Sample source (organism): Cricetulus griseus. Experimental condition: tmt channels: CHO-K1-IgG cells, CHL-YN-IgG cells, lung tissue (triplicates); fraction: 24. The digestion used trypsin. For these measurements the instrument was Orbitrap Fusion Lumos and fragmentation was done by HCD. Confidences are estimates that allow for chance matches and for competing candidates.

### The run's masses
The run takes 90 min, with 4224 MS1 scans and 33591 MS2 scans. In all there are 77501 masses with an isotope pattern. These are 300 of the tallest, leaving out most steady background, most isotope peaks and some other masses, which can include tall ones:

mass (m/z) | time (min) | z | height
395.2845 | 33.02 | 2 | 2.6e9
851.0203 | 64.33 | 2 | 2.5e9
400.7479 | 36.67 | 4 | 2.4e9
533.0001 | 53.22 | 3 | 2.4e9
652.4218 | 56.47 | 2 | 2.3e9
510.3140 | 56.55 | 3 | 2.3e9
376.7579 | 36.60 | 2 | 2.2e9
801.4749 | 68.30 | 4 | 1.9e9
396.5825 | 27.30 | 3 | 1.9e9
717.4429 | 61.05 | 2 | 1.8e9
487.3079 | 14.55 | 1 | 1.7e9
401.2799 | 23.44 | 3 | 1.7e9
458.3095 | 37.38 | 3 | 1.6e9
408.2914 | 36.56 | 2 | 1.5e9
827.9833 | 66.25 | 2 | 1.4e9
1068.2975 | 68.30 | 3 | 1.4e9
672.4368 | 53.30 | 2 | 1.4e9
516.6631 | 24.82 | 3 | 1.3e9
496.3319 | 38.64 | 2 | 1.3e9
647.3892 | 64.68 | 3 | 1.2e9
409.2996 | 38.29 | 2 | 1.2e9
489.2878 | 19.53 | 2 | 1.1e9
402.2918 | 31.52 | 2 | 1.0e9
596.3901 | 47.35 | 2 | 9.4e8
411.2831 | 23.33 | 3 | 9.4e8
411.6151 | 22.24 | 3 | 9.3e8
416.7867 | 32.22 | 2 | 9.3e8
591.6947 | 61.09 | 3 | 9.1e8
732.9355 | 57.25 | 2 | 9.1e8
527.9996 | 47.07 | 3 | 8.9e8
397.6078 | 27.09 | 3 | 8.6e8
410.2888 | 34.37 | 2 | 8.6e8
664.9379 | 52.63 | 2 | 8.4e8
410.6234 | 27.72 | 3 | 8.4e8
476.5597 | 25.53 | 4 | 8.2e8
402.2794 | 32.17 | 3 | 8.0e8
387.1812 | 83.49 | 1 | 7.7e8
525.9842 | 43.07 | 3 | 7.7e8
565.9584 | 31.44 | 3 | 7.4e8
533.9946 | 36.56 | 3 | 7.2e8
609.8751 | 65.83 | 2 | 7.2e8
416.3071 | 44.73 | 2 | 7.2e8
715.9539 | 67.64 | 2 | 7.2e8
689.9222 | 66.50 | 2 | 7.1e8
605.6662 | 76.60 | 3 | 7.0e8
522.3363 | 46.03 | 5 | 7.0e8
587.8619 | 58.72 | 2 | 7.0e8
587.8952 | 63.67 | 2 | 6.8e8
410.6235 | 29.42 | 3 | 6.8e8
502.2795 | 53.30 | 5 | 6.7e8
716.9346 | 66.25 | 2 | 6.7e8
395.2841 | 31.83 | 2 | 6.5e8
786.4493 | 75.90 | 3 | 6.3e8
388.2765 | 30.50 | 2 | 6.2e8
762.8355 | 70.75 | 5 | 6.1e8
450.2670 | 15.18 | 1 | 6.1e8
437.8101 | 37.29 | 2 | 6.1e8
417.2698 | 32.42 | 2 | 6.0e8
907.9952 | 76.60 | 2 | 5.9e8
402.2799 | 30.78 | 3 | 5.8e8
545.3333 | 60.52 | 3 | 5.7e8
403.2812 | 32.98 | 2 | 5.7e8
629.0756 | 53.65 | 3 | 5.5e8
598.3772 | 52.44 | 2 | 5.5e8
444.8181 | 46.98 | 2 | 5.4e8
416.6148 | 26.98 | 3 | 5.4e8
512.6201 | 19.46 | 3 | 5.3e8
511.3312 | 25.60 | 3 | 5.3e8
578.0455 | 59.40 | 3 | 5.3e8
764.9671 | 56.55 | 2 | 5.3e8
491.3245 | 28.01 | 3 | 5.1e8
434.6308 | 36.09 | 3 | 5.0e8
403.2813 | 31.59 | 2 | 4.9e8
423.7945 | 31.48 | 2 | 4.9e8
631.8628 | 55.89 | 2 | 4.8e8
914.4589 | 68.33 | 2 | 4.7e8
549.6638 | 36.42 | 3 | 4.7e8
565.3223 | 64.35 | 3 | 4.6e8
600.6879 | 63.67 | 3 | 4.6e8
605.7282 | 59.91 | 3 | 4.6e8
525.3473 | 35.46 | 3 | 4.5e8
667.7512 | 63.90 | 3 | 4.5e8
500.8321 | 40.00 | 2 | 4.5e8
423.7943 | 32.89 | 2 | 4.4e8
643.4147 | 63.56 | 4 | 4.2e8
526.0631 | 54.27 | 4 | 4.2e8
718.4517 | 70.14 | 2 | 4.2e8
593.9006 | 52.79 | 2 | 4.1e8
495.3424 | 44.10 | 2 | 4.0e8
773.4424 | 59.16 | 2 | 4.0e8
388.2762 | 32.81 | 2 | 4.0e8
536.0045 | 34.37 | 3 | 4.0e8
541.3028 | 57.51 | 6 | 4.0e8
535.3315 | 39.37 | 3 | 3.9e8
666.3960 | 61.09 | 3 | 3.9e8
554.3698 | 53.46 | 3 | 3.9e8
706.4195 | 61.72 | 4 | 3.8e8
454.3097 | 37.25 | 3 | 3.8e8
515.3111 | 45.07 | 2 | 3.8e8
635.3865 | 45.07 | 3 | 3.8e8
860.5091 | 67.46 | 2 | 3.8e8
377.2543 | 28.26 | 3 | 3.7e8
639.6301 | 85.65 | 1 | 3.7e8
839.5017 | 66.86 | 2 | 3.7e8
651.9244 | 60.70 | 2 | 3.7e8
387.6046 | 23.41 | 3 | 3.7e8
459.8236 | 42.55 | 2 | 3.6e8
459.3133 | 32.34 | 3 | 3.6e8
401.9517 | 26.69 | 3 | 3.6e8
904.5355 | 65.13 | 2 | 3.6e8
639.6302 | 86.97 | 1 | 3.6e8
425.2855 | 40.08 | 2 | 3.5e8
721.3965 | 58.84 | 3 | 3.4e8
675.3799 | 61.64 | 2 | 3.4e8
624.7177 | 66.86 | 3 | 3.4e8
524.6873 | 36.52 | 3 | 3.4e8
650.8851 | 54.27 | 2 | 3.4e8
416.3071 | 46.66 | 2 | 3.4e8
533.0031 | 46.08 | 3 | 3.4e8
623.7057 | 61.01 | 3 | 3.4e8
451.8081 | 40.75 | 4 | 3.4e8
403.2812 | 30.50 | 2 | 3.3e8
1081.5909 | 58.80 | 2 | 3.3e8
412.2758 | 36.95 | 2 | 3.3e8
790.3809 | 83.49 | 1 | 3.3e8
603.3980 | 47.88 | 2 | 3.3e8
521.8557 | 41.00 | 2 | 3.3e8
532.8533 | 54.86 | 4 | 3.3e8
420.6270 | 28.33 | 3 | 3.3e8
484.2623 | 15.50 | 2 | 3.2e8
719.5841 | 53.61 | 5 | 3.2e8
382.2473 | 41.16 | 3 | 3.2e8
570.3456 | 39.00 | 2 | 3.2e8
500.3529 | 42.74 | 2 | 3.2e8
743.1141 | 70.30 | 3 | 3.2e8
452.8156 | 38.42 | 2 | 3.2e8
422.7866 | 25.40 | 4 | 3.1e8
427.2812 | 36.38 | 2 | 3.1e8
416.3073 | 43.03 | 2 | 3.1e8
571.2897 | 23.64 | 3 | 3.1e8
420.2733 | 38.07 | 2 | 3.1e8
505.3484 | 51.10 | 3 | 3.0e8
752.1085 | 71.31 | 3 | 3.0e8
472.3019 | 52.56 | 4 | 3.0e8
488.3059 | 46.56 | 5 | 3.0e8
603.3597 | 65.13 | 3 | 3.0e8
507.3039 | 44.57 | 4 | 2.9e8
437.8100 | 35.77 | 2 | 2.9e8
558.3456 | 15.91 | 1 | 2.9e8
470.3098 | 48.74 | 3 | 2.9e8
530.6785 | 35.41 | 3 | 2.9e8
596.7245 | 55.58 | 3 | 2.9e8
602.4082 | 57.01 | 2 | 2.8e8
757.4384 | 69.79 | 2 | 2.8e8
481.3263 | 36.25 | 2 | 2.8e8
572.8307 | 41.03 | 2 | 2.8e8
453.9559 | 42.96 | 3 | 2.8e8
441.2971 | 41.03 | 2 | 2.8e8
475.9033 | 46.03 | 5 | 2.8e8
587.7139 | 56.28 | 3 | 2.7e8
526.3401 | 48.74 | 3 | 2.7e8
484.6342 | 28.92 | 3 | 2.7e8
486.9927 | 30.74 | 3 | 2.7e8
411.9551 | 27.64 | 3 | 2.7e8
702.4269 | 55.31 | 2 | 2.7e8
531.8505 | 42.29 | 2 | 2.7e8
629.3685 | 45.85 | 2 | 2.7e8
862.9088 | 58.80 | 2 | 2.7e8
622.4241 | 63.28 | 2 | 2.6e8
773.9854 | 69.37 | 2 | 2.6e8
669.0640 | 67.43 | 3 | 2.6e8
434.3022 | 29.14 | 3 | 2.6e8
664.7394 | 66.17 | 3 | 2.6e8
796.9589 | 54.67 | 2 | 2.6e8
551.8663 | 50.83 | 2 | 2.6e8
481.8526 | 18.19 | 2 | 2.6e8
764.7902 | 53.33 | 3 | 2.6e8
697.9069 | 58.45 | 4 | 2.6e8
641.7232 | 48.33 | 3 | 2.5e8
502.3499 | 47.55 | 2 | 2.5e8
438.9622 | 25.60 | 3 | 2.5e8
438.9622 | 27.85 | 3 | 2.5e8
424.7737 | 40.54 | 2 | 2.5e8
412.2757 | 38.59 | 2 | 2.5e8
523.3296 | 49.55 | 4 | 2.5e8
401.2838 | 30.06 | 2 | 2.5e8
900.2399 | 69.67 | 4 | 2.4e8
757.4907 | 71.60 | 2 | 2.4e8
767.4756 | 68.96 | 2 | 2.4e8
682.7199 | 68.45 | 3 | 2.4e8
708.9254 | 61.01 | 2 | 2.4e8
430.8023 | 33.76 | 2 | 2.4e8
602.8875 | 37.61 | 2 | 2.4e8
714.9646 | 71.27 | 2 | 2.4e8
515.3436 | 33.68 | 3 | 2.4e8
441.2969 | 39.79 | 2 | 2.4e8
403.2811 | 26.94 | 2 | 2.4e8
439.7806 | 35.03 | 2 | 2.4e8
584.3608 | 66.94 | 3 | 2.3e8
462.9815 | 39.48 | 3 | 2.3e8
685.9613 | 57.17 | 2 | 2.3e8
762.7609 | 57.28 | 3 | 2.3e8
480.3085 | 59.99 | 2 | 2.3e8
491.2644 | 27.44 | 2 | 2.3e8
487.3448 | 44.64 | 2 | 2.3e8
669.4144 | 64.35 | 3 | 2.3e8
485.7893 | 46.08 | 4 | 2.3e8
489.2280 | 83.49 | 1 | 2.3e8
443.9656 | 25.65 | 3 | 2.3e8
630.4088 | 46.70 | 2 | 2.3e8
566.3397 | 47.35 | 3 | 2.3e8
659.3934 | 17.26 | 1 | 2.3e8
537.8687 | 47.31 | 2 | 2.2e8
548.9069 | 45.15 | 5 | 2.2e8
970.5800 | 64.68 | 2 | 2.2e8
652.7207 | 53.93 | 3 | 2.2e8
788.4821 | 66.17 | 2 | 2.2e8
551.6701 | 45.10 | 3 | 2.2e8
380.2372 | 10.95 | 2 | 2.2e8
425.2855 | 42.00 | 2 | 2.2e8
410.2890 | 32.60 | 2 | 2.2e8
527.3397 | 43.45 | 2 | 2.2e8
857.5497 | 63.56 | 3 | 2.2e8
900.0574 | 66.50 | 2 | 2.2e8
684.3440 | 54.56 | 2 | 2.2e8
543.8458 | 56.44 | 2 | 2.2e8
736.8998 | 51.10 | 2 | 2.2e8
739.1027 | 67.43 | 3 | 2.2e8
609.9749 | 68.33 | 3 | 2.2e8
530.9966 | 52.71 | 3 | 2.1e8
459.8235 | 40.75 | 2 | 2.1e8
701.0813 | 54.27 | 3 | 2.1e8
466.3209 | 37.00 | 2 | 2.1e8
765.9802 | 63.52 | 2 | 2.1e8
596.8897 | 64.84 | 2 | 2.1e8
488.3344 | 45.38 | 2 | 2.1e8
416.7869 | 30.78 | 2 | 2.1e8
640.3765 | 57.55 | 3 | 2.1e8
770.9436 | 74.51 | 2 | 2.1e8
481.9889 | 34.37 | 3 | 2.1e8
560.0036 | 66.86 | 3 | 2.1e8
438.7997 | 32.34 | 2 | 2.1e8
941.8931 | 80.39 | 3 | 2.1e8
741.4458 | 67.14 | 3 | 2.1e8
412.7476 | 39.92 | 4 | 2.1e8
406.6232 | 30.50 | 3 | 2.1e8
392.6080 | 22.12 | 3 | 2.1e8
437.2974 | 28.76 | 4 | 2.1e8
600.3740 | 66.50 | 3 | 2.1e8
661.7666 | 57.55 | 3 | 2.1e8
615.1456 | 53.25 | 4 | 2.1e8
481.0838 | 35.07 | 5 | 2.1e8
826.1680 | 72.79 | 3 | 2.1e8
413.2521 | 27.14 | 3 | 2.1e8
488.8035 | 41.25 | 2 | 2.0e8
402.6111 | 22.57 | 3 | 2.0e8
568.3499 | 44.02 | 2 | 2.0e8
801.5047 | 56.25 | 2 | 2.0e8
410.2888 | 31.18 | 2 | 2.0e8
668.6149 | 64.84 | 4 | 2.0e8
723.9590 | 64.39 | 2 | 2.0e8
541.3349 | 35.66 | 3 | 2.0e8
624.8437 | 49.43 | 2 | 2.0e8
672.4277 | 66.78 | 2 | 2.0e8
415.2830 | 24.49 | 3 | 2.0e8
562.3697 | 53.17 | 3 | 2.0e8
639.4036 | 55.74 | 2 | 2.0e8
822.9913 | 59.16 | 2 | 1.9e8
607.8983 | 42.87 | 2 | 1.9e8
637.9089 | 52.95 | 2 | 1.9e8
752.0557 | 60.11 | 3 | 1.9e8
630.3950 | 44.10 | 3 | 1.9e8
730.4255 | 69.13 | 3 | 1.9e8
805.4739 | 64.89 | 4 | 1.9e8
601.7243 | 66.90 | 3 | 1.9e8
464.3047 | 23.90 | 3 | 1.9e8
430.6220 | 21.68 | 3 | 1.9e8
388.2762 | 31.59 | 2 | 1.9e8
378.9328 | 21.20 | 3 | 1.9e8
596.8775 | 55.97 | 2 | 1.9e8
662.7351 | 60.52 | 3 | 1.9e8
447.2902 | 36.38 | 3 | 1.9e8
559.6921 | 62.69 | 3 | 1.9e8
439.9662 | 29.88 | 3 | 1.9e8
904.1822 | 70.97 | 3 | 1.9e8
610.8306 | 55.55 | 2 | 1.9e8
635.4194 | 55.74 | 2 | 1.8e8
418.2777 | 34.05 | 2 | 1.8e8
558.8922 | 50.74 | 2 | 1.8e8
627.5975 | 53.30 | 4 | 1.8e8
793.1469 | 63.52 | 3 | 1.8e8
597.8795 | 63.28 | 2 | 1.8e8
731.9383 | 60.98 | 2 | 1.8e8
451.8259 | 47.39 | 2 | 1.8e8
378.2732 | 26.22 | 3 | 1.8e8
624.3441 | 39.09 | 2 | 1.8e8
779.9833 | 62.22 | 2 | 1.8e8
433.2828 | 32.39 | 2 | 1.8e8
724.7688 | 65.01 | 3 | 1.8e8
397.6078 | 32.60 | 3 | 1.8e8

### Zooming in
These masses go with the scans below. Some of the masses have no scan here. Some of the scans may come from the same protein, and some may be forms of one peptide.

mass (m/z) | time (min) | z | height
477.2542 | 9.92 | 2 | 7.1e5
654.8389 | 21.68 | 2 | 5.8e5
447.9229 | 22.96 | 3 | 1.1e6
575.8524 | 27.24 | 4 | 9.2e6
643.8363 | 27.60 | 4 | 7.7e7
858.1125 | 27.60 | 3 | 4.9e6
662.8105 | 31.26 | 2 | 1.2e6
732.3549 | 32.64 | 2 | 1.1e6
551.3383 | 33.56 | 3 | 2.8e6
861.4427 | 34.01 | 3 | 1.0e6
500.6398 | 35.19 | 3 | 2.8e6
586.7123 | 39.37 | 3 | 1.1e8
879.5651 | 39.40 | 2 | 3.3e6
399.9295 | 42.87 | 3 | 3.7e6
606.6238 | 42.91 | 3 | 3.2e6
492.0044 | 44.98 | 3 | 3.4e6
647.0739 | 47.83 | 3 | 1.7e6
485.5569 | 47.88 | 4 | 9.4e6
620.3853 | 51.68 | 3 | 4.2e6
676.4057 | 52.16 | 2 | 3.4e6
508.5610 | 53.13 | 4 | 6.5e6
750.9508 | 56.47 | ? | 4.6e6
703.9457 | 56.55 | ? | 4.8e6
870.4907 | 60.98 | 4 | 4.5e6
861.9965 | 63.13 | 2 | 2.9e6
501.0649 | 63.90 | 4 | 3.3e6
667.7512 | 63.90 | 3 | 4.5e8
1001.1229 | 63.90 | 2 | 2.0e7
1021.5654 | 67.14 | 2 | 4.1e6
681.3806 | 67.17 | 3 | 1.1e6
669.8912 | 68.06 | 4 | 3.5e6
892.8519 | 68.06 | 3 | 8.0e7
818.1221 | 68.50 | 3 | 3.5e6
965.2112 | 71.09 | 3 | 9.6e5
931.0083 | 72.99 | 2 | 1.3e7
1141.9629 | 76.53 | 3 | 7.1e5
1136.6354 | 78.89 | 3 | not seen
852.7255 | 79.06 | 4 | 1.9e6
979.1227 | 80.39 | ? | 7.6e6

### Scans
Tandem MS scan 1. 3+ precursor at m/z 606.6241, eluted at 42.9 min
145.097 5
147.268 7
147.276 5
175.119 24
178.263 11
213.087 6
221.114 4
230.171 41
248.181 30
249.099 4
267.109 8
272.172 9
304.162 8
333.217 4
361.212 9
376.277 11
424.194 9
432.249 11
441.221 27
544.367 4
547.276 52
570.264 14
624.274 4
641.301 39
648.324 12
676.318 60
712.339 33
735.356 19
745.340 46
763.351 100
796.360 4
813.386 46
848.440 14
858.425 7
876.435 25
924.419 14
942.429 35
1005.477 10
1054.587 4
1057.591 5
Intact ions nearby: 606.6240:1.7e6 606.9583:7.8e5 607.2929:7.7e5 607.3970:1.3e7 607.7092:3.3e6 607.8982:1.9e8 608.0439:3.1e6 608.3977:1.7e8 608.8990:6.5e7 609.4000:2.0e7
Ranking:
1) (tmt)-MADESLETAAEHER | confident, 99%
Annotated peaks:
175.119: y1
221.114: y3++
230.171: cleaved tag
249.099: int. EH-H2O
267.109: int. EH
304.162: y2
333.217: a1
361.212: b1
424.194: y3-NH3
432.249: b2
441.221: y3
547.276: b3
570.264: y4
624.274: y5-NH3
641.301: y5
648.324: a4
676.318: b4
712.339: y6
735.356: a5
745.340: b5-H2O
763.351: b5
796.360: y7-NH3
813.386: y7
848.440: a6
858.425: b6-H2O
876.435: b6
924.419: y8-H2O
942.429: y8
1005.477: b7

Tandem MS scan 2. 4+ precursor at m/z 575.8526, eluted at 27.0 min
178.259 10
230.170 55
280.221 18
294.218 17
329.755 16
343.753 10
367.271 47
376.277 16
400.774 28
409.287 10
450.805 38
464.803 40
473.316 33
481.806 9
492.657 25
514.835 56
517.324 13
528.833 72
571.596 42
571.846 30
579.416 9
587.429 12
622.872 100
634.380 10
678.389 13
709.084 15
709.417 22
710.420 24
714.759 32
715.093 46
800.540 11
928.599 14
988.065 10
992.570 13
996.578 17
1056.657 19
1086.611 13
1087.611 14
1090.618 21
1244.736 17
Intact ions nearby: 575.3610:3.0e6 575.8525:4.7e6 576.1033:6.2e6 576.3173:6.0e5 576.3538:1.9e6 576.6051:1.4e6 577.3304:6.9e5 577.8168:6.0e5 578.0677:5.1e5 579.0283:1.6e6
Ranking:
1) (tmt)-K(tmt)VNQQPNANDK(tmt)K(tmt) | confident, 99%
Annotated peaks:
230.170: cleaved tag
294.218: b1++
343.753: b2++
367.271: y2++
376.277: y1
400.774: b3++
464.803: b4++
481.806: y4++
517.324: y5++
528.833: b5++
571.596: prec-NH3++++
571.846: prec-NH3++++ M+1
587.429: b1
622.872: y7++
634.380: b7++
678.389: y8-NH3++
800.540: b3
928.599: b4
1056.657: b5
1244.736: y7

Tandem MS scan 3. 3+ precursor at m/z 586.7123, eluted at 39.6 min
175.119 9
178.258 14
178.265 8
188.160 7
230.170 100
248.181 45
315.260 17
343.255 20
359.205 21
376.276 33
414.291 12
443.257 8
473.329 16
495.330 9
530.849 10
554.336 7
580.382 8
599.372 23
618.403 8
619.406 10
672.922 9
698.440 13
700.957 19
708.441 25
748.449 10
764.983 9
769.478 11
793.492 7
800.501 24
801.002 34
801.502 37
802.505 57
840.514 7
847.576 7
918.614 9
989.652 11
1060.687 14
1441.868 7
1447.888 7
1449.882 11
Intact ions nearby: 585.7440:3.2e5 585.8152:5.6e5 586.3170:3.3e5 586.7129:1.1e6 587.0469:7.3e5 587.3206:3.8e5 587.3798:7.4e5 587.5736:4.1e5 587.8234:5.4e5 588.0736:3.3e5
Ranking:
1) (tmt)-IAGQVAAANK(tmt)K(tmt) | confident, 99%
Annotated peaks:
230.170: cleaved tag
315.260: a1
343.255: b1
376.276: y1
414.291: b2
495.330: y5++
530.849: y6++
580.382: y7++
599.372: b4
672.922: y9++
698.440: b5
708.441: y10++
769.478: b6
840.514: b7
847.576: y3
918.614: y4
989.652: y5
1060.687: y6

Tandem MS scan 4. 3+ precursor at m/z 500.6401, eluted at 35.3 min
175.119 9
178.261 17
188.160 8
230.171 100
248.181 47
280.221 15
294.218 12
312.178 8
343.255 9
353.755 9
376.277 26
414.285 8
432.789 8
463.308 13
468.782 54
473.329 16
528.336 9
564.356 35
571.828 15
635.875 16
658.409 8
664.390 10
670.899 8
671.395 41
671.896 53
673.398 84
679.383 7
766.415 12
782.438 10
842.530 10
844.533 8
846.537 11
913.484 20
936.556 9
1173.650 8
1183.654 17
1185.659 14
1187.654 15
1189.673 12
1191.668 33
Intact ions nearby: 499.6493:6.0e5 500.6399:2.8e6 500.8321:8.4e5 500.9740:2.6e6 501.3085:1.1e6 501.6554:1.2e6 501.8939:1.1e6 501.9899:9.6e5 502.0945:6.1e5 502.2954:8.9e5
Ranking:
1) (tmt)-K(tmt)FSDTSK(tmt) | confident, 99%
Annotated peaks:
230.171: cleaved tag
294.218: b1++
376.277: y1
463.308: y2
468.782: b4++
564.356: y3
679.383: y4
766.415: y5
913.484: y6
936.556: b4

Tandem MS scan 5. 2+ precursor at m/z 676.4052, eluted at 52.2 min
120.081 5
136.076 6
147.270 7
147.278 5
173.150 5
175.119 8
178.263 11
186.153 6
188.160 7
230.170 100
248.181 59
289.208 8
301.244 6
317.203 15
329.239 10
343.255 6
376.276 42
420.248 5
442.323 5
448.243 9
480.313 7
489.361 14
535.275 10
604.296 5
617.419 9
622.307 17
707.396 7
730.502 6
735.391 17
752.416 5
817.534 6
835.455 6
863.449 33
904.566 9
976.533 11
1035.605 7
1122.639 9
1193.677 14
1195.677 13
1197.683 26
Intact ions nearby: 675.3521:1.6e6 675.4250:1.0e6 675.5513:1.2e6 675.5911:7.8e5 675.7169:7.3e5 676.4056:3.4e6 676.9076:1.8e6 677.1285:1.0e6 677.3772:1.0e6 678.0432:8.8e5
Ranking:
1) (tmt)-SMSSLQIK(tmt) | confident, 99%
Annotated peaks:
230.170: cleaved tag
289.208: a1
317.203: b1
376.276: y1
420.248: a2
448.243: b2
489.361: y2
535.275: b3
604.296: b4-H2O
617.419: y3
622.307: b4
707.396: a5
730.502: y4
735.391: b5
817.534: y5
835.455: a6
863.449: b6
904.566: y6
976.533: b7
1035.605: y7

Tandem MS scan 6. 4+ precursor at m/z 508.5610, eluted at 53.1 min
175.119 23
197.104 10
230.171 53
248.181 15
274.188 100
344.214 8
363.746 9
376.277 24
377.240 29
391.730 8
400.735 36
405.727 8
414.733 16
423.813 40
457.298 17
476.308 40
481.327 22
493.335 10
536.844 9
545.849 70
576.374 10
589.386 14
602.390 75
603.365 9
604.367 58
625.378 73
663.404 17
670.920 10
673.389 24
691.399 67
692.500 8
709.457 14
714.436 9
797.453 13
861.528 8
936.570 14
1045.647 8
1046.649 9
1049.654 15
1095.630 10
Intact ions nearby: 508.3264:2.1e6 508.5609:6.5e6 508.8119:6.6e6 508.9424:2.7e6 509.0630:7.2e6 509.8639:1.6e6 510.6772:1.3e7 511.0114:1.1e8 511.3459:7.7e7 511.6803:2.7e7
Ranking:
1) (tmt)-FVQSHLEDLK(tmt)K(tmt) | confident, 99%
Annotated peaks:
230.171: cleaved tag
376.277: y1
377.240: b1
405.727: b5-H2O++
414.733: b5++
423.813: y3++
476.308: b2
481.327: y4++
536.844: y5-H2O++
545.849: y5++
576.374: a3
602.390: y6++
604.367: b3
663.404: a4
670.920: y7++
673.389: b4-H2O
691.399: b4
714.436: y8++

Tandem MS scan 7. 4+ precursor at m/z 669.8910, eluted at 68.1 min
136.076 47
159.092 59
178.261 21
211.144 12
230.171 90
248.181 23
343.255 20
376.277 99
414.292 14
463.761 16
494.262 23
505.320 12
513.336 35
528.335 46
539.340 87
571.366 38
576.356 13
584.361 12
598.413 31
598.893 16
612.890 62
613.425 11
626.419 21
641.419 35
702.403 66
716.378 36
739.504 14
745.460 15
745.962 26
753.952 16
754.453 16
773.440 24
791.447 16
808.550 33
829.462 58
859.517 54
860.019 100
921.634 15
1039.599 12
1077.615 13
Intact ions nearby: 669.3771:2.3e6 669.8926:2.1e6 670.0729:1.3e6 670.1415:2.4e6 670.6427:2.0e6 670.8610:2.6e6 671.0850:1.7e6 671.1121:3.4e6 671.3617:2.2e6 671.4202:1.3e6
Ranking:
1) (tmt)-LANLPEK(tmt)PPAIDWAYYK(tmt) | confident, 99%
Annotated peaks:
136.076: imm(Y)
159.092: imm(W)
211.144: int. LP
230.171: cleaved tag
343.255: b1
376.277: y1
414.292: b2
494.262: int. PPAID
528.335: b3
539.340: y2
584.361: int. PEK(tmt)
612.890: b7++
613.425: a4
641.419: b4
702.403: y3
745.460: b10++
745.962: b10++ M+1
773.440: y4
859.517: b12++
860.019: b12++ M+1
Another precursor seems to contribute: (tmt)-VLGVPIIVQASQAEK(tmt) (3+), giving y2 505.320, y3 576.356, b4 598.413, y5 791.447, b6 808.550, b7 921.634

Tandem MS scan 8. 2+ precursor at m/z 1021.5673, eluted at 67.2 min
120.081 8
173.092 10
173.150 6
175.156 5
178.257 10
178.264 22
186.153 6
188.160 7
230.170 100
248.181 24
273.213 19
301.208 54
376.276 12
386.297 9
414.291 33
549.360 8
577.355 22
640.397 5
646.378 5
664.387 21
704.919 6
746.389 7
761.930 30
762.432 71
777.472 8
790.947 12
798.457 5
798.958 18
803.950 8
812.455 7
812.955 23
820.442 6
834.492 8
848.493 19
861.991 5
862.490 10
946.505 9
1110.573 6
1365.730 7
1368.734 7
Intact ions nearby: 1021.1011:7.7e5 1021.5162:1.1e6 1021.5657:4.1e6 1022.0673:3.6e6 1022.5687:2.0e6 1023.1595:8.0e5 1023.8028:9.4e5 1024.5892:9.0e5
Ranking:
1) (tmt)-ALYSLGSK(tmt)EDTVFGP | confident, 99%
Annotated peaks:
120.081: imm(F)
173.092: y2
230.170: cleaved tag
273.213: a1
301.208: b1
386.297: a2
414.291: b2
549.360: a3
577.355: b3
646.378: b4-H2O
664.387: b4
761.930: b10++
777.472: b5
812.455: b11++
834.492: b6
861.991: b12++
862.490: b12++ M+1

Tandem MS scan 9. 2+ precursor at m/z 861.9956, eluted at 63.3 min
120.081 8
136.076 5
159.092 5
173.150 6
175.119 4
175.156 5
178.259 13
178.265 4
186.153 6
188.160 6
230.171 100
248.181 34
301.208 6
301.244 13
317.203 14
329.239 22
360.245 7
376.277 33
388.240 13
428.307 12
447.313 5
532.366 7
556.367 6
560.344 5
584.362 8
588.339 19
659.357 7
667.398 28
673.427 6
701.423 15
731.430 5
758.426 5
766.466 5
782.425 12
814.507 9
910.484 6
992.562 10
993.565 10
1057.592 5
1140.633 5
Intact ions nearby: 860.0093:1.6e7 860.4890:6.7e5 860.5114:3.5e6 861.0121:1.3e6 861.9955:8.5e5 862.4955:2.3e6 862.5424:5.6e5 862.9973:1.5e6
Ranking:
1) (tmt)-SAPVFPESFGVK(tmt) | confident, 99%
Annotated peaks:
120.081: imm(F)
230.171: cleaved tag
317.203: b1
360.245: a2
376.277: y1
388.240: b2
532.366: y3
556.367: a4
584.362: b4
731.430: b5
766.466: y5
992.562: y7
993.565: y7 M+1

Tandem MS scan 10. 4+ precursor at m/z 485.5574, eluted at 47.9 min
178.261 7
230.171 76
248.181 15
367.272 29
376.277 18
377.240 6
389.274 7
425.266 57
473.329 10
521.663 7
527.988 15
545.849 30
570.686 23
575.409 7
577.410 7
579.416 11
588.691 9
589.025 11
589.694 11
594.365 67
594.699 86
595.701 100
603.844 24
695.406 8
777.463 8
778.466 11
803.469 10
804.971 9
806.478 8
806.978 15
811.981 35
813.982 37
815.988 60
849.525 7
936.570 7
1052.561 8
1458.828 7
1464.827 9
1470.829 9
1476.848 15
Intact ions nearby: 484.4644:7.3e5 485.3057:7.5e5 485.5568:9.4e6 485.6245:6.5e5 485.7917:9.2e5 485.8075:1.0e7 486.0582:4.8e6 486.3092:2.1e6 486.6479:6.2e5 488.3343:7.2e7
Ranking:
1) (tmt)-FK(tmt)DLEDK(tmt)K(tmt) | confident, 99%
Annotated peaks:
230.171: cleaved tag
367.272: y2++
376.277: y1
377.240: b1
425.266: b3++
521.663: y7+++
545.849: y5++
603.844: b6++
849.525: b3

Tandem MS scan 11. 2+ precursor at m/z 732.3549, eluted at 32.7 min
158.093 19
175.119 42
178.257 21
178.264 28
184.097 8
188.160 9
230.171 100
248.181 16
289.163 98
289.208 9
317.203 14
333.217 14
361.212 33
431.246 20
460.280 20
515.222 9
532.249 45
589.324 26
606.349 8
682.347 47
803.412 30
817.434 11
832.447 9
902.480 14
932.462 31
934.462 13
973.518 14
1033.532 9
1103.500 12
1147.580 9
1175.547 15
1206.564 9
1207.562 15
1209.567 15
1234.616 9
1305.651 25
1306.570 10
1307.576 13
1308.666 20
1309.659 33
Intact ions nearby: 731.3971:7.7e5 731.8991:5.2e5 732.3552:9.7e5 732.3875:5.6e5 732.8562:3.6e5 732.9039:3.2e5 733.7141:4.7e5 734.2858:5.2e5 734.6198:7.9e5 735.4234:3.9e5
Ranking:
1) (tmt)-MVEK(succ)DQDGGR | fairly confident, 90%
Annotated peaks:
158.093: y1-NH3
175.119: y1
230.171: cleaved tag
289.163: y3
333.217: a1
361.212: b1
460.280: b2
515.222: y5-NH3
532.249: y5
589.324: b3
817.434: b4
932.462: b5
1103.500: y9
1175.547: b7

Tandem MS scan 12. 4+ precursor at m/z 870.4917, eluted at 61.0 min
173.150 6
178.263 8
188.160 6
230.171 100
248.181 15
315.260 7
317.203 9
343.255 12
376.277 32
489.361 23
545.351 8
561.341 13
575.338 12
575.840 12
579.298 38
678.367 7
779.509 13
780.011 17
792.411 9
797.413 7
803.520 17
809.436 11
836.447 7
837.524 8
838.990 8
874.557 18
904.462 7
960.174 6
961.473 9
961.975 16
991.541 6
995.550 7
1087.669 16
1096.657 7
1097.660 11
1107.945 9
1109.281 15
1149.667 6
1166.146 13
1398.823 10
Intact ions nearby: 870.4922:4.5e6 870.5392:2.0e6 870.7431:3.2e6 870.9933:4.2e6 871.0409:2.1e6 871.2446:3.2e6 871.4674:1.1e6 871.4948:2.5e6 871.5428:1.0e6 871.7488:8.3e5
Ranking:
1) (tmt)-SFDVNK(tmt)PGC(cam)EVDDLK(tmt)GGVAGGSILK(tmt) | fairly confident, 90%
Annotated peaks:
230.171: cleaved tag
317.203: b1
376.277: y1
489.361: y2
575.338: b6++
575.840: b6++ M+1
579.298: b3
678.367: b4
779.509: y12++
780.011: y12++ M+1
792.411: b5
803.520: y6
874.557: y7
961.473: b13++
961.975: b13++ M+1
1087.669: y10
1149.667: b6

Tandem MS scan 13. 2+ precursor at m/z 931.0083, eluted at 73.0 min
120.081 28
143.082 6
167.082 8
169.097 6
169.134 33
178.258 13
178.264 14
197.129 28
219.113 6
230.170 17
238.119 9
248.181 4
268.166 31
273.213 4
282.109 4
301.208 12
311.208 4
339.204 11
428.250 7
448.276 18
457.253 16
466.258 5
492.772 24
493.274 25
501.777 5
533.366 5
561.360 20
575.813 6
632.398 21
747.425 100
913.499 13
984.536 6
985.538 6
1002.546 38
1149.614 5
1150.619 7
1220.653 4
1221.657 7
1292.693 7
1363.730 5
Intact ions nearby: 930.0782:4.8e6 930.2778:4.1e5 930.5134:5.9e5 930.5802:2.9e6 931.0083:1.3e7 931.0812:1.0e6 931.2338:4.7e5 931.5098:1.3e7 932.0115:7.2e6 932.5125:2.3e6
Ranking: unassigned

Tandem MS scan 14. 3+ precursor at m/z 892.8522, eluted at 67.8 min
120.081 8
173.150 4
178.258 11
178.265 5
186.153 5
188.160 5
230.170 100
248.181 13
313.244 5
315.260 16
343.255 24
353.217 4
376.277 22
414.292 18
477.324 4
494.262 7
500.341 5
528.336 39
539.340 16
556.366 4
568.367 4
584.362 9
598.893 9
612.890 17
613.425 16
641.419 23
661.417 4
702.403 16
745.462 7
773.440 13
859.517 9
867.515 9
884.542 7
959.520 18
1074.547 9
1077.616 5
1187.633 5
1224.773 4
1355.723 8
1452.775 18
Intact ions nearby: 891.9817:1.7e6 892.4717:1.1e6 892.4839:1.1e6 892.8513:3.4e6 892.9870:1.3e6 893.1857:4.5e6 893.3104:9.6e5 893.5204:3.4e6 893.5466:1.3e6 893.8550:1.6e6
The same neutral mass as scan 7, in a different charge state and at about the same time. The peaks in common include scan 7's b4, b7++, b10++, b12++, y1, y2, y3 and y4.
Ranking:
1) (tmt)-LANLPEK(tmt)PPAIDWAYYK(tmt) | confident, 99%
Annotated peaks:
230.170: cleaved tag
315.260: a1
343.255: b1
376.277: y1
414.292: b2
494.262: int. PPAID
500.341: a3
528.336: b3
539.340: y2
584.362: int. PEK(tmt)
612.890: b7++
613.425: a4
641.419: b4
661.417: b8++
702.403: y3
745.462: b10++
773.440: y4
859.517: b12++
867.515: b6
959.520: y5
1074.547: y6
1187.633: y7
1224.773: b7
1355.723: y9
1452.775: y10

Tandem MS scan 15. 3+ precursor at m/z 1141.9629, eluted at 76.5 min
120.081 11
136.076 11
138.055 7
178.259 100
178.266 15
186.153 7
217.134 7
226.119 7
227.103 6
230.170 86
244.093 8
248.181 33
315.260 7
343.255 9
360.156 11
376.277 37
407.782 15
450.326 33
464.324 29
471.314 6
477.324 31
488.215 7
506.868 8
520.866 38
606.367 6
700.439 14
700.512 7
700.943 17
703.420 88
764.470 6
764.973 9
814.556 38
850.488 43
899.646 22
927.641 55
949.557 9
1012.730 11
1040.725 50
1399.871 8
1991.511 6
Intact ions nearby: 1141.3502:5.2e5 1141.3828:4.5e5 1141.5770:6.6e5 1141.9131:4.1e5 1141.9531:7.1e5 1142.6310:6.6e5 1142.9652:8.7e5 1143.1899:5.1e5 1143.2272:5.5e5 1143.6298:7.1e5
Ranking:
1) (tmt)-IK(tmt)NIIPFDQM(ox)TIDDLNEVFPETK(tmt) | confident, 99%
Annotated peaks:
120.081: imm(F)
227.103: int. PE
230.170: cleaved tag
244.093: int. DQ
315.260: a1
343.255: b1
360.156: int. PFD
376.277: y1
407.782: b3++
464.324: b4++
477.324: y2
488.215: int. PFDQ
520.866: b5++
606.367: y3
700.439: b8++
700.512: b2
700.943: b8++ M+1
703.420: y4
764.470: b9++
764.973: b9++ M+1
814.556: b3
850.488: y5
899.646: a4
927.641: b4
949.557: y6
1012.730: a5
1040.725: b5
1399.871: b8

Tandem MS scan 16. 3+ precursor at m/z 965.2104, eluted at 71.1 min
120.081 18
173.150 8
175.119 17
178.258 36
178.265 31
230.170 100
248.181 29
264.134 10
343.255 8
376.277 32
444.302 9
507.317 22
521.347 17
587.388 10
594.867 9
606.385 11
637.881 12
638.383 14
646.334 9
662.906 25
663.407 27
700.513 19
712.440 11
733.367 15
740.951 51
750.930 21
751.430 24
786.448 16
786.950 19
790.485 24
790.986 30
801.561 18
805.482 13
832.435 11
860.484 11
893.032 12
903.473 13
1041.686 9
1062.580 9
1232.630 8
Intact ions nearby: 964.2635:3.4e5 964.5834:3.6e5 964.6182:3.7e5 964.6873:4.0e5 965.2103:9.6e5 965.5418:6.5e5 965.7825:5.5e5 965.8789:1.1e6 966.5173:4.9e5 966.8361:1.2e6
Ranking:
1) (tmt)-TLK(tmt)PGTMSPEAFLQEAQVMK(tmt) | confident, 98%
Annotated peaks:
120.081: imm(F)
230.170: cleaved tag
376.277: y1
444.302: b2
507.317: y2
606.385: y3
637.881: b8++
638.383: b8++ M+1
750.930: b10++
751.430: b10++ M+1
786.448: b11++
786.950: b11++ M+1
801.561: b3
805.482: y5
1062.580: y7

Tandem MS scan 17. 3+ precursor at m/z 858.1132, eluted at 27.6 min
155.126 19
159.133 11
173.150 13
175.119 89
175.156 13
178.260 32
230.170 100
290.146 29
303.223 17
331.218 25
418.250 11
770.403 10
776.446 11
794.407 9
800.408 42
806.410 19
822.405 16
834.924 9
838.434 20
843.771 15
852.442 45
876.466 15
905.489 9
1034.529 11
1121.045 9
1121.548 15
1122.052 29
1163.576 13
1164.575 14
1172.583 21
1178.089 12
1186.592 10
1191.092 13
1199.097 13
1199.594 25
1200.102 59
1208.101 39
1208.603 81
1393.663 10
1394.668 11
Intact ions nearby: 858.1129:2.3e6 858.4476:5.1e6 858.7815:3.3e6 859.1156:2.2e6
Ranking:
1) (tmt)-TSTSSEK(tmt)TEEEEK(tmt)EDR | confident, 99%
Annotated peaks:
175.119: y1
230.170: cleaved tag
290.146: y2
303.223: a1
331.218: b1
418.250: b2
776.446: y4
794.407: a6
822.405: b6
852.442: prec-NH3+++
905.489: y5
1034.529: y6
1121.548: y15++
1122.052: y15++ M+1
1163.576: y7
1164.575: y7 M+1
1191.092: b15-NH3++
1393.663: y9
1394.668: y9 M+1

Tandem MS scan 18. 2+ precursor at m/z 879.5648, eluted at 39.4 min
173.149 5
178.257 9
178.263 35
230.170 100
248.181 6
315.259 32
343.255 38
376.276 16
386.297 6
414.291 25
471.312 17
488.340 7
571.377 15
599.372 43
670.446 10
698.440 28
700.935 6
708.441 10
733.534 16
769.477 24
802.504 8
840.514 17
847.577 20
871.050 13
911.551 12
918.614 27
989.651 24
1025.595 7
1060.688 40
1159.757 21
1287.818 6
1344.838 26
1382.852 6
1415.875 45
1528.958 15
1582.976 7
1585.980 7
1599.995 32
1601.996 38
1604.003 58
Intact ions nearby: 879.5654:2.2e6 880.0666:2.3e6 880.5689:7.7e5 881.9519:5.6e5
Same neutral mass as scan 3, in a different charge state and at about the same time. Shared peaks include scan 3's b6, b7, y1, y3, y4, y5, y6 and y10++.
Ranking:
1) (tmt)-IAGQVAAANK(tmt)K(tmt) | confident, 99%
Annotated peaks:
230.170: cleaved tag
315.259: a1
343.255: b1
376.276: y1
386.297: a2
414.291: b2
471.312: b3
571.377: a4
599.372: b4
670.446: a5
698.440: b5
708.441: y10++
733.534: y2
769.477: b6
840.514: b7
847.577: y3
871.050: prec-NH3++
911.551: b8
918.614: y4
989.651: y5
1025.595: b9
1060.688: y6
1159.757: y7
1287.818: y8
1344.838: y9
1382.852: b10
1415.875: y10

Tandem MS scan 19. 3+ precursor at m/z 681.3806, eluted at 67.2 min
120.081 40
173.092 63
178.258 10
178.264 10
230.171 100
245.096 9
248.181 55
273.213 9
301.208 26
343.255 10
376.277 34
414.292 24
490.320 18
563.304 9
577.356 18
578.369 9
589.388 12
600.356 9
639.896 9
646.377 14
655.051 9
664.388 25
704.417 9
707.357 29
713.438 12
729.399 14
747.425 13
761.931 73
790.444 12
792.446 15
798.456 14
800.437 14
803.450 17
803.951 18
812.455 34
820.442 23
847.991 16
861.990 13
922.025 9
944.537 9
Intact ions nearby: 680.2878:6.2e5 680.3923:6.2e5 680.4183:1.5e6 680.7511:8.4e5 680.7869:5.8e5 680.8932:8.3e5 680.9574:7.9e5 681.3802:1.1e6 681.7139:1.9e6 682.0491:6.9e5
The same neutral mass as scan 8, in a different charge state and at about the same time. The peaks in common include that scan's b1, b2, b3, b4, b10++, b11++, b12++ and y2.
Ranking:
1) (tmt)-ALYSLGSK(tmt)EDTVFGP | confident, 99%
Annotated peaks:
120.081: imm(F)
173.092: y2
230.171: cleaved tag
273.213: a1
301.208: b1
414.292: b2
577.356: b3
639.896: b8++
646.377: b4-H2O
664.388: b4
704.417: b9++
761.931: b10++
803.450: b11-H2O++
803.951: b11-H2O++ M+1
812.455: b11++
861.990: b12++

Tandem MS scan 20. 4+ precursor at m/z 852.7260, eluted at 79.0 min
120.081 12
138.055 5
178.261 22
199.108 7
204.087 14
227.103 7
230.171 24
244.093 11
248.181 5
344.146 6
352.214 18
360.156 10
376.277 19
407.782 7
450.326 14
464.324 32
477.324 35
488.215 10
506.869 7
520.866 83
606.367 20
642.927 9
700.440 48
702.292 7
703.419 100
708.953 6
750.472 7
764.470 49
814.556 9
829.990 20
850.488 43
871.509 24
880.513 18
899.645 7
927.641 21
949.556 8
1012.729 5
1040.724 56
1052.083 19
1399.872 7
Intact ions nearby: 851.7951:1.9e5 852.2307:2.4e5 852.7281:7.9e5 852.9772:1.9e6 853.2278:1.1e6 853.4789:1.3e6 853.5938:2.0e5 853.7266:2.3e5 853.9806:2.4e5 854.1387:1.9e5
Compared with scan 15, this peptide measures about 15.99 Da lighter. The peaks in common include that scan's b8++, b9++, y1, y2, y3, y4, y5 and y6.
Ranking:
1) (tmt)-IK(tmt)NIIPFDQMTIDDLNEVFPETK(tmt) | confident, 99%
Annotated peaks:
120.081: imm(F)
199.108: int. PE-CO
227.103: int. PE
230.171: cleaved tag
244.093: int. DQ
344.146: int. IDD
352.214: y4++
360.156: int. PFD
376.277: y1
407.782: b3++
464.324: b4++
477.324: y2
488.215: int. PFDQ
520.866: b5++
606.367: y3
642.927: b7++
700.440: b8++
703.419: y4
764.470: b9++
814.556: b3
829.990: b10++
850.488: y5
871.509: b11-H2O++
880.513: b11++
899.645: a4
927.641: b4
949.556: y6
1012.729: a5
1040.724: b5
1052.083: b14++
1399.872: b8

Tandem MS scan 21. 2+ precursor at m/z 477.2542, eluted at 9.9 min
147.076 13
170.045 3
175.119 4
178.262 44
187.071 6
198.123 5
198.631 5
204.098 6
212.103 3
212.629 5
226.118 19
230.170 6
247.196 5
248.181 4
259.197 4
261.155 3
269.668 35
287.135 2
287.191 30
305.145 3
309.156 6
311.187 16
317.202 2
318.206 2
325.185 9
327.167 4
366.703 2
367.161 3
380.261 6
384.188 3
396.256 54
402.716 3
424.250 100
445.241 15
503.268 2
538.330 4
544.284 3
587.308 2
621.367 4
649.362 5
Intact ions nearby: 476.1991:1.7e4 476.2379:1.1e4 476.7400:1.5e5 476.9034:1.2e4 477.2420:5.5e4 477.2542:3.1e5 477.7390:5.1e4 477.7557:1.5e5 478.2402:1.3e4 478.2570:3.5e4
Ranking:
1) (tmt)-GHPQTGQ | leaning, 65%
Annotated peaks:
147.076: y1
187.071: y2-NH3
198.123: int. PQ-CO
204.098: y2
226.118: int. PQ
230.170: cleaved tag
259.197: a1
287.135: y3-H2O
287.191: b1
305.145: y3
309.156: int. PQT-H2O
325.185: b4++
327.167: int. PQT
366.703: b5-H2O++
384.188: int. PQTG
396.256: a2
424.250: b2
621.367: a4
649.362: b4

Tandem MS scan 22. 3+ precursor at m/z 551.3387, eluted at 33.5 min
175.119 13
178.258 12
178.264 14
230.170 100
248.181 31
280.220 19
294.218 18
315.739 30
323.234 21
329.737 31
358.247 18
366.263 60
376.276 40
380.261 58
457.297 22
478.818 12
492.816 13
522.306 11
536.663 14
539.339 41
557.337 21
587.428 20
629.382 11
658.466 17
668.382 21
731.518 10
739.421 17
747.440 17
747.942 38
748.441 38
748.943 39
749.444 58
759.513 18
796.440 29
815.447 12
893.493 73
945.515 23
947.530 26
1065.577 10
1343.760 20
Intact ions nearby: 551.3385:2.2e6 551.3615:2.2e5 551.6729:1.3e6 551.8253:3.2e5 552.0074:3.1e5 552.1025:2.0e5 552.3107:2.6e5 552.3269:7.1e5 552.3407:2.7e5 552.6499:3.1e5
Ranking:
1) (tmt)-K(tmt)ATPGAEYK(tmt) | confident, 99%
Annotated peaks:
230.170: cleaved tag
294.218: b1++
329.737: b2++
376.276: y1
380.261: b3++
457.297: b5++
492.816: b6++
539.339: y2
557.337: b7++
587.428: b1
658.466: b2
668.382: y3
731.518: a3
739.421: y4
759.513: b3
796.440: y5
893.493: y6
1065.577: y8

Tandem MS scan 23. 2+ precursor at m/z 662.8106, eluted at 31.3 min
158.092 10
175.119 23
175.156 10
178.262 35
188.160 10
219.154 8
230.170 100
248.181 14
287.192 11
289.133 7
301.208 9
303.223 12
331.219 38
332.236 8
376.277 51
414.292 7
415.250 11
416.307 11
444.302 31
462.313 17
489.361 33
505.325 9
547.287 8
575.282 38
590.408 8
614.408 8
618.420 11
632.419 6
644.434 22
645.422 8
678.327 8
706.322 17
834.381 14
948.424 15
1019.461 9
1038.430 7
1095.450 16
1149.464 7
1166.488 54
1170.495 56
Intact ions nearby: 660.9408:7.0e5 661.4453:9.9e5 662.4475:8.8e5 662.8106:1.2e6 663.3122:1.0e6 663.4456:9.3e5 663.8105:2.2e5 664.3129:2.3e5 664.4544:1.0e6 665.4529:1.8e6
Ranking:
1) (tmt)-GGAC(cam)MQNAMR | confident, 99%
Annotated peaks:
158.092: y1-NH3
175.119: y1
230.170: cleaved tag
287.192: b1
289.133: y2-NH3
415.250: b3
547.287: a4
575.282: b4
678.327: a5
706.322: b5
834.381: b6
948.424: b7
1019.461: b8
1038.430: y9

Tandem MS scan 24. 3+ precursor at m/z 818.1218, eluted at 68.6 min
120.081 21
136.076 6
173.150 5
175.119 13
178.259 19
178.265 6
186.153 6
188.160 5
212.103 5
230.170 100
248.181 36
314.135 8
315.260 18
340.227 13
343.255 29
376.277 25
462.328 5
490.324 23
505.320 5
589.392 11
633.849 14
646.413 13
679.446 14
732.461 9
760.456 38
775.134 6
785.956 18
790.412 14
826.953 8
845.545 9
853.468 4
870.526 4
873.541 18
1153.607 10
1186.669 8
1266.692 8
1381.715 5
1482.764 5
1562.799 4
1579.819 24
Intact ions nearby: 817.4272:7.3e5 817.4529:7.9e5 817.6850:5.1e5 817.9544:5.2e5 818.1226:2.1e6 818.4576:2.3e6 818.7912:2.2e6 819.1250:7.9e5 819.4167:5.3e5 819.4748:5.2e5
Ranking:
1) (tmt)-LFVGNLPTDITEEDFK(tmt)R | confident, 99%
Annotated peaks:
120.081: imm(F)
175.119: y1
230.170: cleaved tag
314.135: int. PTD
315.260: a1
340.227: y3++
343.255: b1
462.328: a2
490.324: b2
589.392: b3
633.849: y8++
646.413: b4
679.446: y3
732.461: a5
760.456: b5
790.412: y11++
845.545: a6
873.541: b6
1153.607: y7
1186.669: b9
1266.692: y8
1381.715: y9
1482.764: y10
1562.799: y11-NH3
1579.819: y11

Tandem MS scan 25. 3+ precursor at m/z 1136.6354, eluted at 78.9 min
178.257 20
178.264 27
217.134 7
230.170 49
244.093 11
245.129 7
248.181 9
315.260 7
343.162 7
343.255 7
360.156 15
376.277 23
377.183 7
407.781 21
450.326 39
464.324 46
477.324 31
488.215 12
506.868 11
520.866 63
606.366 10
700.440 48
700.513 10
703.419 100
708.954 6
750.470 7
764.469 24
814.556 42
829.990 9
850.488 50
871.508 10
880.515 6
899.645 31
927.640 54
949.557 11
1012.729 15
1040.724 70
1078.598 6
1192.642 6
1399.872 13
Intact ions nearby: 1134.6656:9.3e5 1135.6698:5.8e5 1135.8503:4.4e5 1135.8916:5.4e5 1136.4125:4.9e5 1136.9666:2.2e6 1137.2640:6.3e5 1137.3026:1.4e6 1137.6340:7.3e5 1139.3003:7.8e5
Same neutral mass as scan 20, at another charge and at about the same time. Shared peaks include that scan's b10++, b11++, y1, y2, y3, y4, y5 and y6.
Ranking:
1) (tmt)-IK(tmt)NIIPFDQMTIDDLNEVFPETK(tmt) | confident, 99%
Annotated peaks:
217.134: int. PF-CO
230.170: cleaved tag
244.093: int. DQ
245.129: int. PF
315.260: a1
343.162: int. DLN
343.255: b1
360.156: int. PFD
376.277: y1
407.781: b3++
464.324: b4++
477.324: y2
488.215: int. PFDQ
520.866: b5++
606.366: y3
700.440: b8++
700.513: b2
703.419: y4
764.469: b9++
814.556: b3
829.990: b10++
850.488: y5
871.508: b11-H2O++
880.515: b11++
899.645: a4
927.640: b4
949.557: y6
1012.729: a5
1040.724: b5
1078.598: y7
1192.642: y8
1399.872: b8

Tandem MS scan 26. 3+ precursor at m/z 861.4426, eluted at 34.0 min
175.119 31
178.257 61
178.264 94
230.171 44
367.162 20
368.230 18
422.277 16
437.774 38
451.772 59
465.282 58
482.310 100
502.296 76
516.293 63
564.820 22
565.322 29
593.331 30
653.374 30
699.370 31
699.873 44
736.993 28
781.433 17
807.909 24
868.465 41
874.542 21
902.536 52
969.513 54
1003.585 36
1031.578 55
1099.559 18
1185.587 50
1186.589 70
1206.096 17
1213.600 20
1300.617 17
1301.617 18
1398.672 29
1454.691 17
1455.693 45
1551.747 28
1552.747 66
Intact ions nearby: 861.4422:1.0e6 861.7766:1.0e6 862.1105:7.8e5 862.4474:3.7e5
Ranking:
1) (tmt)-K(tmt)EGEEPGPDSETSQGNPPLR | confident, 99%
Annotated peaks:
175.119: y1
230.171: cleaved tag
367.162: int. PGPD
368.230: y3-NH3
451.772: b4++
465.282: y4-NH3
482.310: y4
516.293: b5++
564.820: b6++
565.322: b6++ M+1
593.331: b7++
653.374: y6
699.370: b9++
699.873: b9++ M+1
781.433: y7
868.465: y8
874.542: a4
902.536: b4
969.513: y9
1003.585: a5
1031.578: b5
1185.587: y11
1186.589: y11 M+1
1300.617: y12
1301.617: y12 M+1
1454.691: y14
1551.747: y15

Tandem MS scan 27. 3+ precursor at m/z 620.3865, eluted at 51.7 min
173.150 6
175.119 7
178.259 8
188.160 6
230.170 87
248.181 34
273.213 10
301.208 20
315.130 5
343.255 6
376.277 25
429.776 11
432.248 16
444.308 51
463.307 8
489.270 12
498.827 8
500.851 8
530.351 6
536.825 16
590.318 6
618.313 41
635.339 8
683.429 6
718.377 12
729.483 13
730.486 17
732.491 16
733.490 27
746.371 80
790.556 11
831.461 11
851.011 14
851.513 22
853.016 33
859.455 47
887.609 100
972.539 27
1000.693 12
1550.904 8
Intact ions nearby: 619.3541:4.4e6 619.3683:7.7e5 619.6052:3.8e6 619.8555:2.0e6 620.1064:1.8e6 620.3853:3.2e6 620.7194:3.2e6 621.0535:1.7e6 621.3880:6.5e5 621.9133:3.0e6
Ranking:
1) (tmt)-AMGEQLLPGK(tmt)K(tmt) | confident, 99%
Annotated peaks:
230.170: cleaved tag
273.213: a1
301.208: b1
315.130: int. GEQ
376.277: y1
432.248: b2
444.308: y4++
489.270: b3
500.851: y5++
590.318: a4
618.313: b4
718.377: a5
746.371: b5
790.556: y3
831.461: a6
859.455: b6
887.609: y4
972.539: b7
1000.693: y5

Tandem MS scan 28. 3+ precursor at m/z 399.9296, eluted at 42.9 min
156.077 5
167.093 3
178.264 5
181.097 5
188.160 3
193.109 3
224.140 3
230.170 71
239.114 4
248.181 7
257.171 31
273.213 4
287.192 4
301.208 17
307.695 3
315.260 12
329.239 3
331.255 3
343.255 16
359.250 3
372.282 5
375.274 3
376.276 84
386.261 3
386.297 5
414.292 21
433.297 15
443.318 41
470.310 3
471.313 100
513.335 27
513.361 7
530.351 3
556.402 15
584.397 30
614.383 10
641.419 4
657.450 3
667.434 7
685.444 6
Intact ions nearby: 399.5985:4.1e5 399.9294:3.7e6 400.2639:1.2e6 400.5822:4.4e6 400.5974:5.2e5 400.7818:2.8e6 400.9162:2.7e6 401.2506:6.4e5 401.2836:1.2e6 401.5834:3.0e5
Ranking:
1) (tmt)-IGALTHK(tmt) | fairly confident, 95%
Annotated peaks:
230.170: cleaved tag
239.114: int. TH
257.171: y2++
307.695: y3++
315.260: a1
343.255: b1
359.250: y1-NH3
372.282: a2
376.276: y1
443.318: a3
471.313: b3
513.335: y2
556.402: a4
584.397: b4
614.383: y3
657.450: a5
667.434: b5-H2O
685.444: b5

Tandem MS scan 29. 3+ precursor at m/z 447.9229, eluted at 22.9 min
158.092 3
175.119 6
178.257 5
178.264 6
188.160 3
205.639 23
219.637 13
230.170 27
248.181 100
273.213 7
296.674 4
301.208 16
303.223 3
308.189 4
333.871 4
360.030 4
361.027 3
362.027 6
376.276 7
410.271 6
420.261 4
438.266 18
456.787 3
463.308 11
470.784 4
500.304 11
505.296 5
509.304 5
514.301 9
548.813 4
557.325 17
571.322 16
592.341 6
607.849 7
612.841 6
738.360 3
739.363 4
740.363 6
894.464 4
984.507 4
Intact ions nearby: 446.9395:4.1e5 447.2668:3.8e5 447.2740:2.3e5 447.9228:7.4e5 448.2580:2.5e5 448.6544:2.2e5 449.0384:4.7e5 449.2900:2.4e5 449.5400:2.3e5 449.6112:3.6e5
Ranking: no reliable match

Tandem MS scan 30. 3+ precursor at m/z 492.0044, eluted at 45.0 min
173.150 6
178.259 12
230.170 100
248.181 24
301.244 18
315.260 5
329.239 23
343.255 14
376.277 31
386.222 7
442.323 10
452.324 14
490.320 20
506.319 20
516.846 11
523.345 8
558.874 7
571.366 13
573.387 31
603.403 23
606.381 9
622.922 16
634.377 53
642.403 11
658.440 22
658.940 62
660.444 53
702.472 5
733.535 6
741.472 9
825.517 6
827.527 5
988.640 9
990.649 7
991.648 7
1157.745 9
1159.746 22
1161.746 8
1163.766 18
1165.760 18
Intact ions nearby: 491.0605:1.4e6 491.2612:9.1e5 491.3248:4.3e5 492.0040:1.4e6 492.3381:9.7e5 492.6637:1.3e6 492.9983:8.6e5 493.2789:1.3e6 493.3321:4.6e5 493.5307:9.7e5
Ranking:
1) (tmt)-VIEAVK(tmt)K(tmt) | fairly confident, 90%
2) (tmt)-VLEAVK(tmt)K(tmt) | doubtful, 5%
The sequence fits with Ile and with Leu.
Annotated peaks (top candidate):
230.170: cleaved tag
301.244: a1
329.239: b1
376.277: y1
442.323: b2
452.324: y4++
516.846: y5++
571.366: b3
573.387: y6++
642.403: b4
733.535: y2
741.472: b5

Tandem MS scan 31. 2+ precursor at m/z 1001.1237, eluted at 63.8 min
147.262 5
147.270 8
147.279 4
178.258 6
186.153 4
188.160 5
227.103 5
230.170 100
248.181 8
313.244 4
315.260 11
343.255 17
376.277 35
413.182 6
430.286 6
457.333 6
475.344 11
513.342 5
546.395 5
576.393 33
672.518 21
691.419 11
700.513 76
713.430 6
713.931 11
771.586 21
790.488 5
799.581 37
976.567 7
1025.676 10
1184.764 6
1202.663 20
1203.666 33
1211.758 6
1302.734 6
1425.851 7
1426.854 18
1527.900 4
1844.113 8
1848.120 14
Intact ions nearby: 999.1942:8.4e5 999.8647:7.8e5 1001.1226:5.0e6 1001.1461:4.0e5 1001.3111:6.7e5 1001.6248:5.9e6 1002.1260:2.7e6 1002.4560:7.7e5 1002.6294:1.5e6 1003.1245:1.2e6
Ranking:
1) (tmt)-LK(tmt)VPEWVDTVK(tmt) | confident, 99%
Annotated peaks:
227.103: int. PE
230.170: cleaved tag
315.260: a1
343.255: b1
376.277: y1
413.182: int. PEW
457.333: y2-H2O
475.344: y2
513.342: b5++
576.393: y3
672.518: a2
691.419: y4
700.513: b2
713.430: b8++
771.586: a3
790.488: y5
799.581: b3
976.567: y6
1025.676: b5
1202.663: y8
1211.758: b6
1425.851: b8

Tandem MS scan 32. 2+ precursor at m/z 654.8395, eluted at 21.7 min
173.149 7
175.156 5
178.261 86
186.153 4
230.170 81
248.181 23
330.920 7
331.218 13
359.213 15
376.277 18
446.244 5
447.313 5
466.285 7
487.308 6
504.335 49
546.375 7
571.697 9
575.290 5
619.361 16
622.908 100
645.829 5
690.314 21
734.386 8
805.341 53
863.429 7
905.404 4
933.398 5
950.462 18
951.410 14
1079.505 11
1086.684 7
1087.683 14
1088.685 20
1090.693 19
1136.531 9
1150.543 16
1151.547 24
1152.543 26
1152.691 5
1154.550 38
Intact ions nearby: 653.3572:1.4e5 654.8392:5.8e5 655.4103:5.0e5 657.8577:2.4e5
Ranking:
1) (tmt)-ESEDDQK(tmt) | confident, 99%
Annotated peaks:
230.170: cleaved tag
331.218: a1
359.213: b1
376.277: y1
446.244: b2
487.308: y2-NH3
504.335: y2
575.290: b3
619.361: y3
645.829: prec-H2O++
690.314: b4
734.386: y4
805.341: b5
863.429: y5
905.404: a6
933.398: b6
950.462: y6

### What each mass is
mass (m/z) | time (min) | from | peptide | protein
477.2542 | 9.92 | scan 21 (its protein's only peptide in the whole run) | (tmt)-GHPQTGQ (uncertain) | Hyi, if the peptide is right (rests on one peptide)
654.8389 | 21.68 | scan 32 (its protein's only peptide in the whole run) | (tmt)-ESEDDQK(tmt) | Bbx (rests on one peptide)
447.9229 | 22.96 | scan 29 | unlabelled | -
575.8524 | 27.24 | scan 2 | (tmt)-K(tmt)VNQQPNANDK(tmt)K(tmt) | Rho-associated protein kinase 1 (A0A061IHR2)
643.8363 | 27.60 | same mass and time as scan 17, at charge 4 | (tmt)-TSTSSEK(tmt)TEEEEK(tmt)EDR | RNA helicase (G3IG25)
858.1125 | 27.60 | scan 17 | (tmt)-TSTSSEK(tmt)TEEEEK(tmt)EDR | RNA helicase (G3IG25)
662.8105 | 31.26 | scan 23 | (tmt)-GGAC(cam)MQNAMR | Adprh
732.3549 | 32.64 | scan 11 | (tmt)-MVEK(succ)DQDGGR | Small ribosomal subunit protein eS19 (A0A061HVT8)
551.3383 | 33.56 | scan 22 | (tmt)-K(tmt)ATPGAEYK(tmt) | RRP12-like protein (G3GZW7)
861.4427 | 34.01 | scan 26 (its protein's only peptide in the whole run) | (tmt)-K(tmt)EGEEPGPDSETSQGNPPLR | Madd (rests on one peptide)
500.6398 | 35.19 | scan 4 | (tmt)-K(tmt)FSDTSK(tmt) | RRP12-like protein (G3GZW7)
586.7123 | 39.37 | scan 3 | (tmt)-IAGQVAAANK(tmt)K(tmt) | Small ribosomal subunit protein eS19 (A0A061HVT8)
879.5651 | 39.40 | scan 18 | (tmt)-IAGQVAAANK(tmt)K(tmt) | Small ribosomal subunit protein eS19 (A0A061HVT8)
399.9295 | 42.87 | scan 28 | (tmt)-IGALTHK(tmt) | Hagh
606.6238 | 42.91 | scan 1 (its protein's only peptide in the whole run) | (tmt)-MADESLETAAEHER | Exocyst complex component (A0A061HWN1) (rests on one peptide)
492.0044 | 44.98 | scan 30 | (tmt)-VIEAVK(tmt)K(tmt) | Hagh
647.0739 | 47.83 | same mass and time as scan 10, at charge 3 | (tmt)-FK(tmt)DLEDK(tmt)K(tmt) | Rho-associated protein kinase 1 (A0A061IHR2)
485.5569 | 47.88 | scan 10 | (tmt)-FK(tmt)DLEDK(tmt)K(tmt) | Rho-associated protein kinase 1 (A0A061IHR2)
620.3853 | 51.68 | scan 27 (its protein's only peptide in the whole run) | (tmt)-AMGEQLLPGK(tmt)K(tmt) | Pum1 (rests on one peptide)
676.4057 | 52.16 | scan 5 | (tmt)-SMSSLQIK(tmt) | RNA helicase (G3IG25)
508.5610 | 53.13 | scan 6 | (tmt)-FVQSHLEDLK(tmt)K(tmt) | RRP12-like protein (G3GZW7)
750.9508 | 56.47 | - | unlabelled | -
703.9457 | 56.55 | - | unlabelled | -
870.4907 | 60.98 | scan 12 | (tmt)-SFDVNK(tmt)PGC(cam)EVDDLK(tmt)GGVAGGSILK(tmt) | Eif2s3
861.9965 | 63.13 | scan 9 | (tmt)-SAPVFPESFGVK(tmt) | Adprh
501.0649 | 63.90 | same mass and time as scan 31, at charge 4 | (tmt)-LK(tmt)VPEWVDTVK(tmt) | Small ribosomal subunit protein eS19 (A0A061HVT8)
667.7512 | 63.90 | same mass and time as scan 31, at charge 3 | (tmt)-LK(tmt)VPEWVDTVK(tmt) | Small ribosomal subunit protein eS19 (A0A061HVT8)
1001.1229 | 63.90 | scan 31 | (tmt)-LK(tmt)VPEWVDTVK(tmt) | Small ribosomal subunit protein eS19 (A0A061HVT8)
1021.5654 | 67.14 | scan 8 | (tmt)-ALYSLGSK(tmt)EDTVFGP | Adprh
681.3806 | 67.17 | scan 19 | (tmt)-ALYSLGSK(tmt)EDTVFGP | Adprh
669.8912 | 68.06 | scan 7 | (tmt)-LANLPEK(tmt)PPAIDWAYYK(tmt) | Atp5pd
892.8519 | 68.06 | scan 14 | (tmt)-LANLPEK(tmt)PPAIDWAYYK(tmt) | Atp5pd
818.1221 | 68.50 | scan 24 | (tmt)-LFVGNLPTDITEEDFK(tmt)R | Pspc1
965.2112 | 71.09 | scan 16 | (tmt)-TLK(tmt)PGTMSPEAFLQEAQVMK(tmt) | a variant or close relative of Yes1
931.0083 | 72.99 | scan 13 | unlabelled | -
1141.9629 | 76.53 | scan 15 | (tmt)-IK(tmt)NIIPFDQM(ox)TIDDLNEVFPETK(tmt) | Atp5pd
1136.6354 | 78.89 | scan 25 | (tmt)-IK(tmt)NIIPFDQMTIDDLNEVFPETK(tmt) | Atp5pd
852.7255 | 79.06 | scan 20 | (tmt)-IK(tmt)NIIPFDQMTIDDLNEVFPETK(tmt) | Atp5pd
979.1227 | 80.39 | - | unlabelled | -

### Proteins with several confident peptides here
- Scans 2 and 10: 2 peptides of Rho-associated protein kinase 1 (H671_2g6399, A0A061IHR2). These scans cover residues 1778-1796 of its 1898 residues.
- Scans 3, 11, 18 and 31: 3 peptides of Small ribosomal subunit protein eS19 (LOC113830751, A0A061HVT8). These scans cover residues 28-38, 112-121 and 134-144 of its 145 residues.
- Scans 4, 6 and 22: 3 peptides of RRP12-like protein (I79_003416, G3GZW7). These scans cover residues 283-289, 907-917 and 1319-1327 of its 1390 residues.
- Scans 5 and 17: 2 peptides of RNA helicase (LOC100766941, G3IG25). These scans cover residues 19-26 and 40-55 of its 478 residues.
- Scans 7, 14, 15, 20 and 25: 2 peptides of ATP synthase peripheral stalk subunit d, mitochondrial (Atp5pd, G3GTF9). These scans cover residues 42-58 and 122-144 of its 161 residues.
- Scans 8, 9, 19 and 23: 3 peptides of ADP-ribosylhydrolase ARH1 (Adprh, A0A3L7HTA8). These scans cover residues 105-114, 246-257 and 348-362 of its 362 residues.
- Scans 28 and 30: 2 peptides of Hydroxyacylglutathione hydrolase, mitochondrial (Hagh, A0A8C2QHV2). These scans cover residues 85-91 and 131-137 of its 309 residues.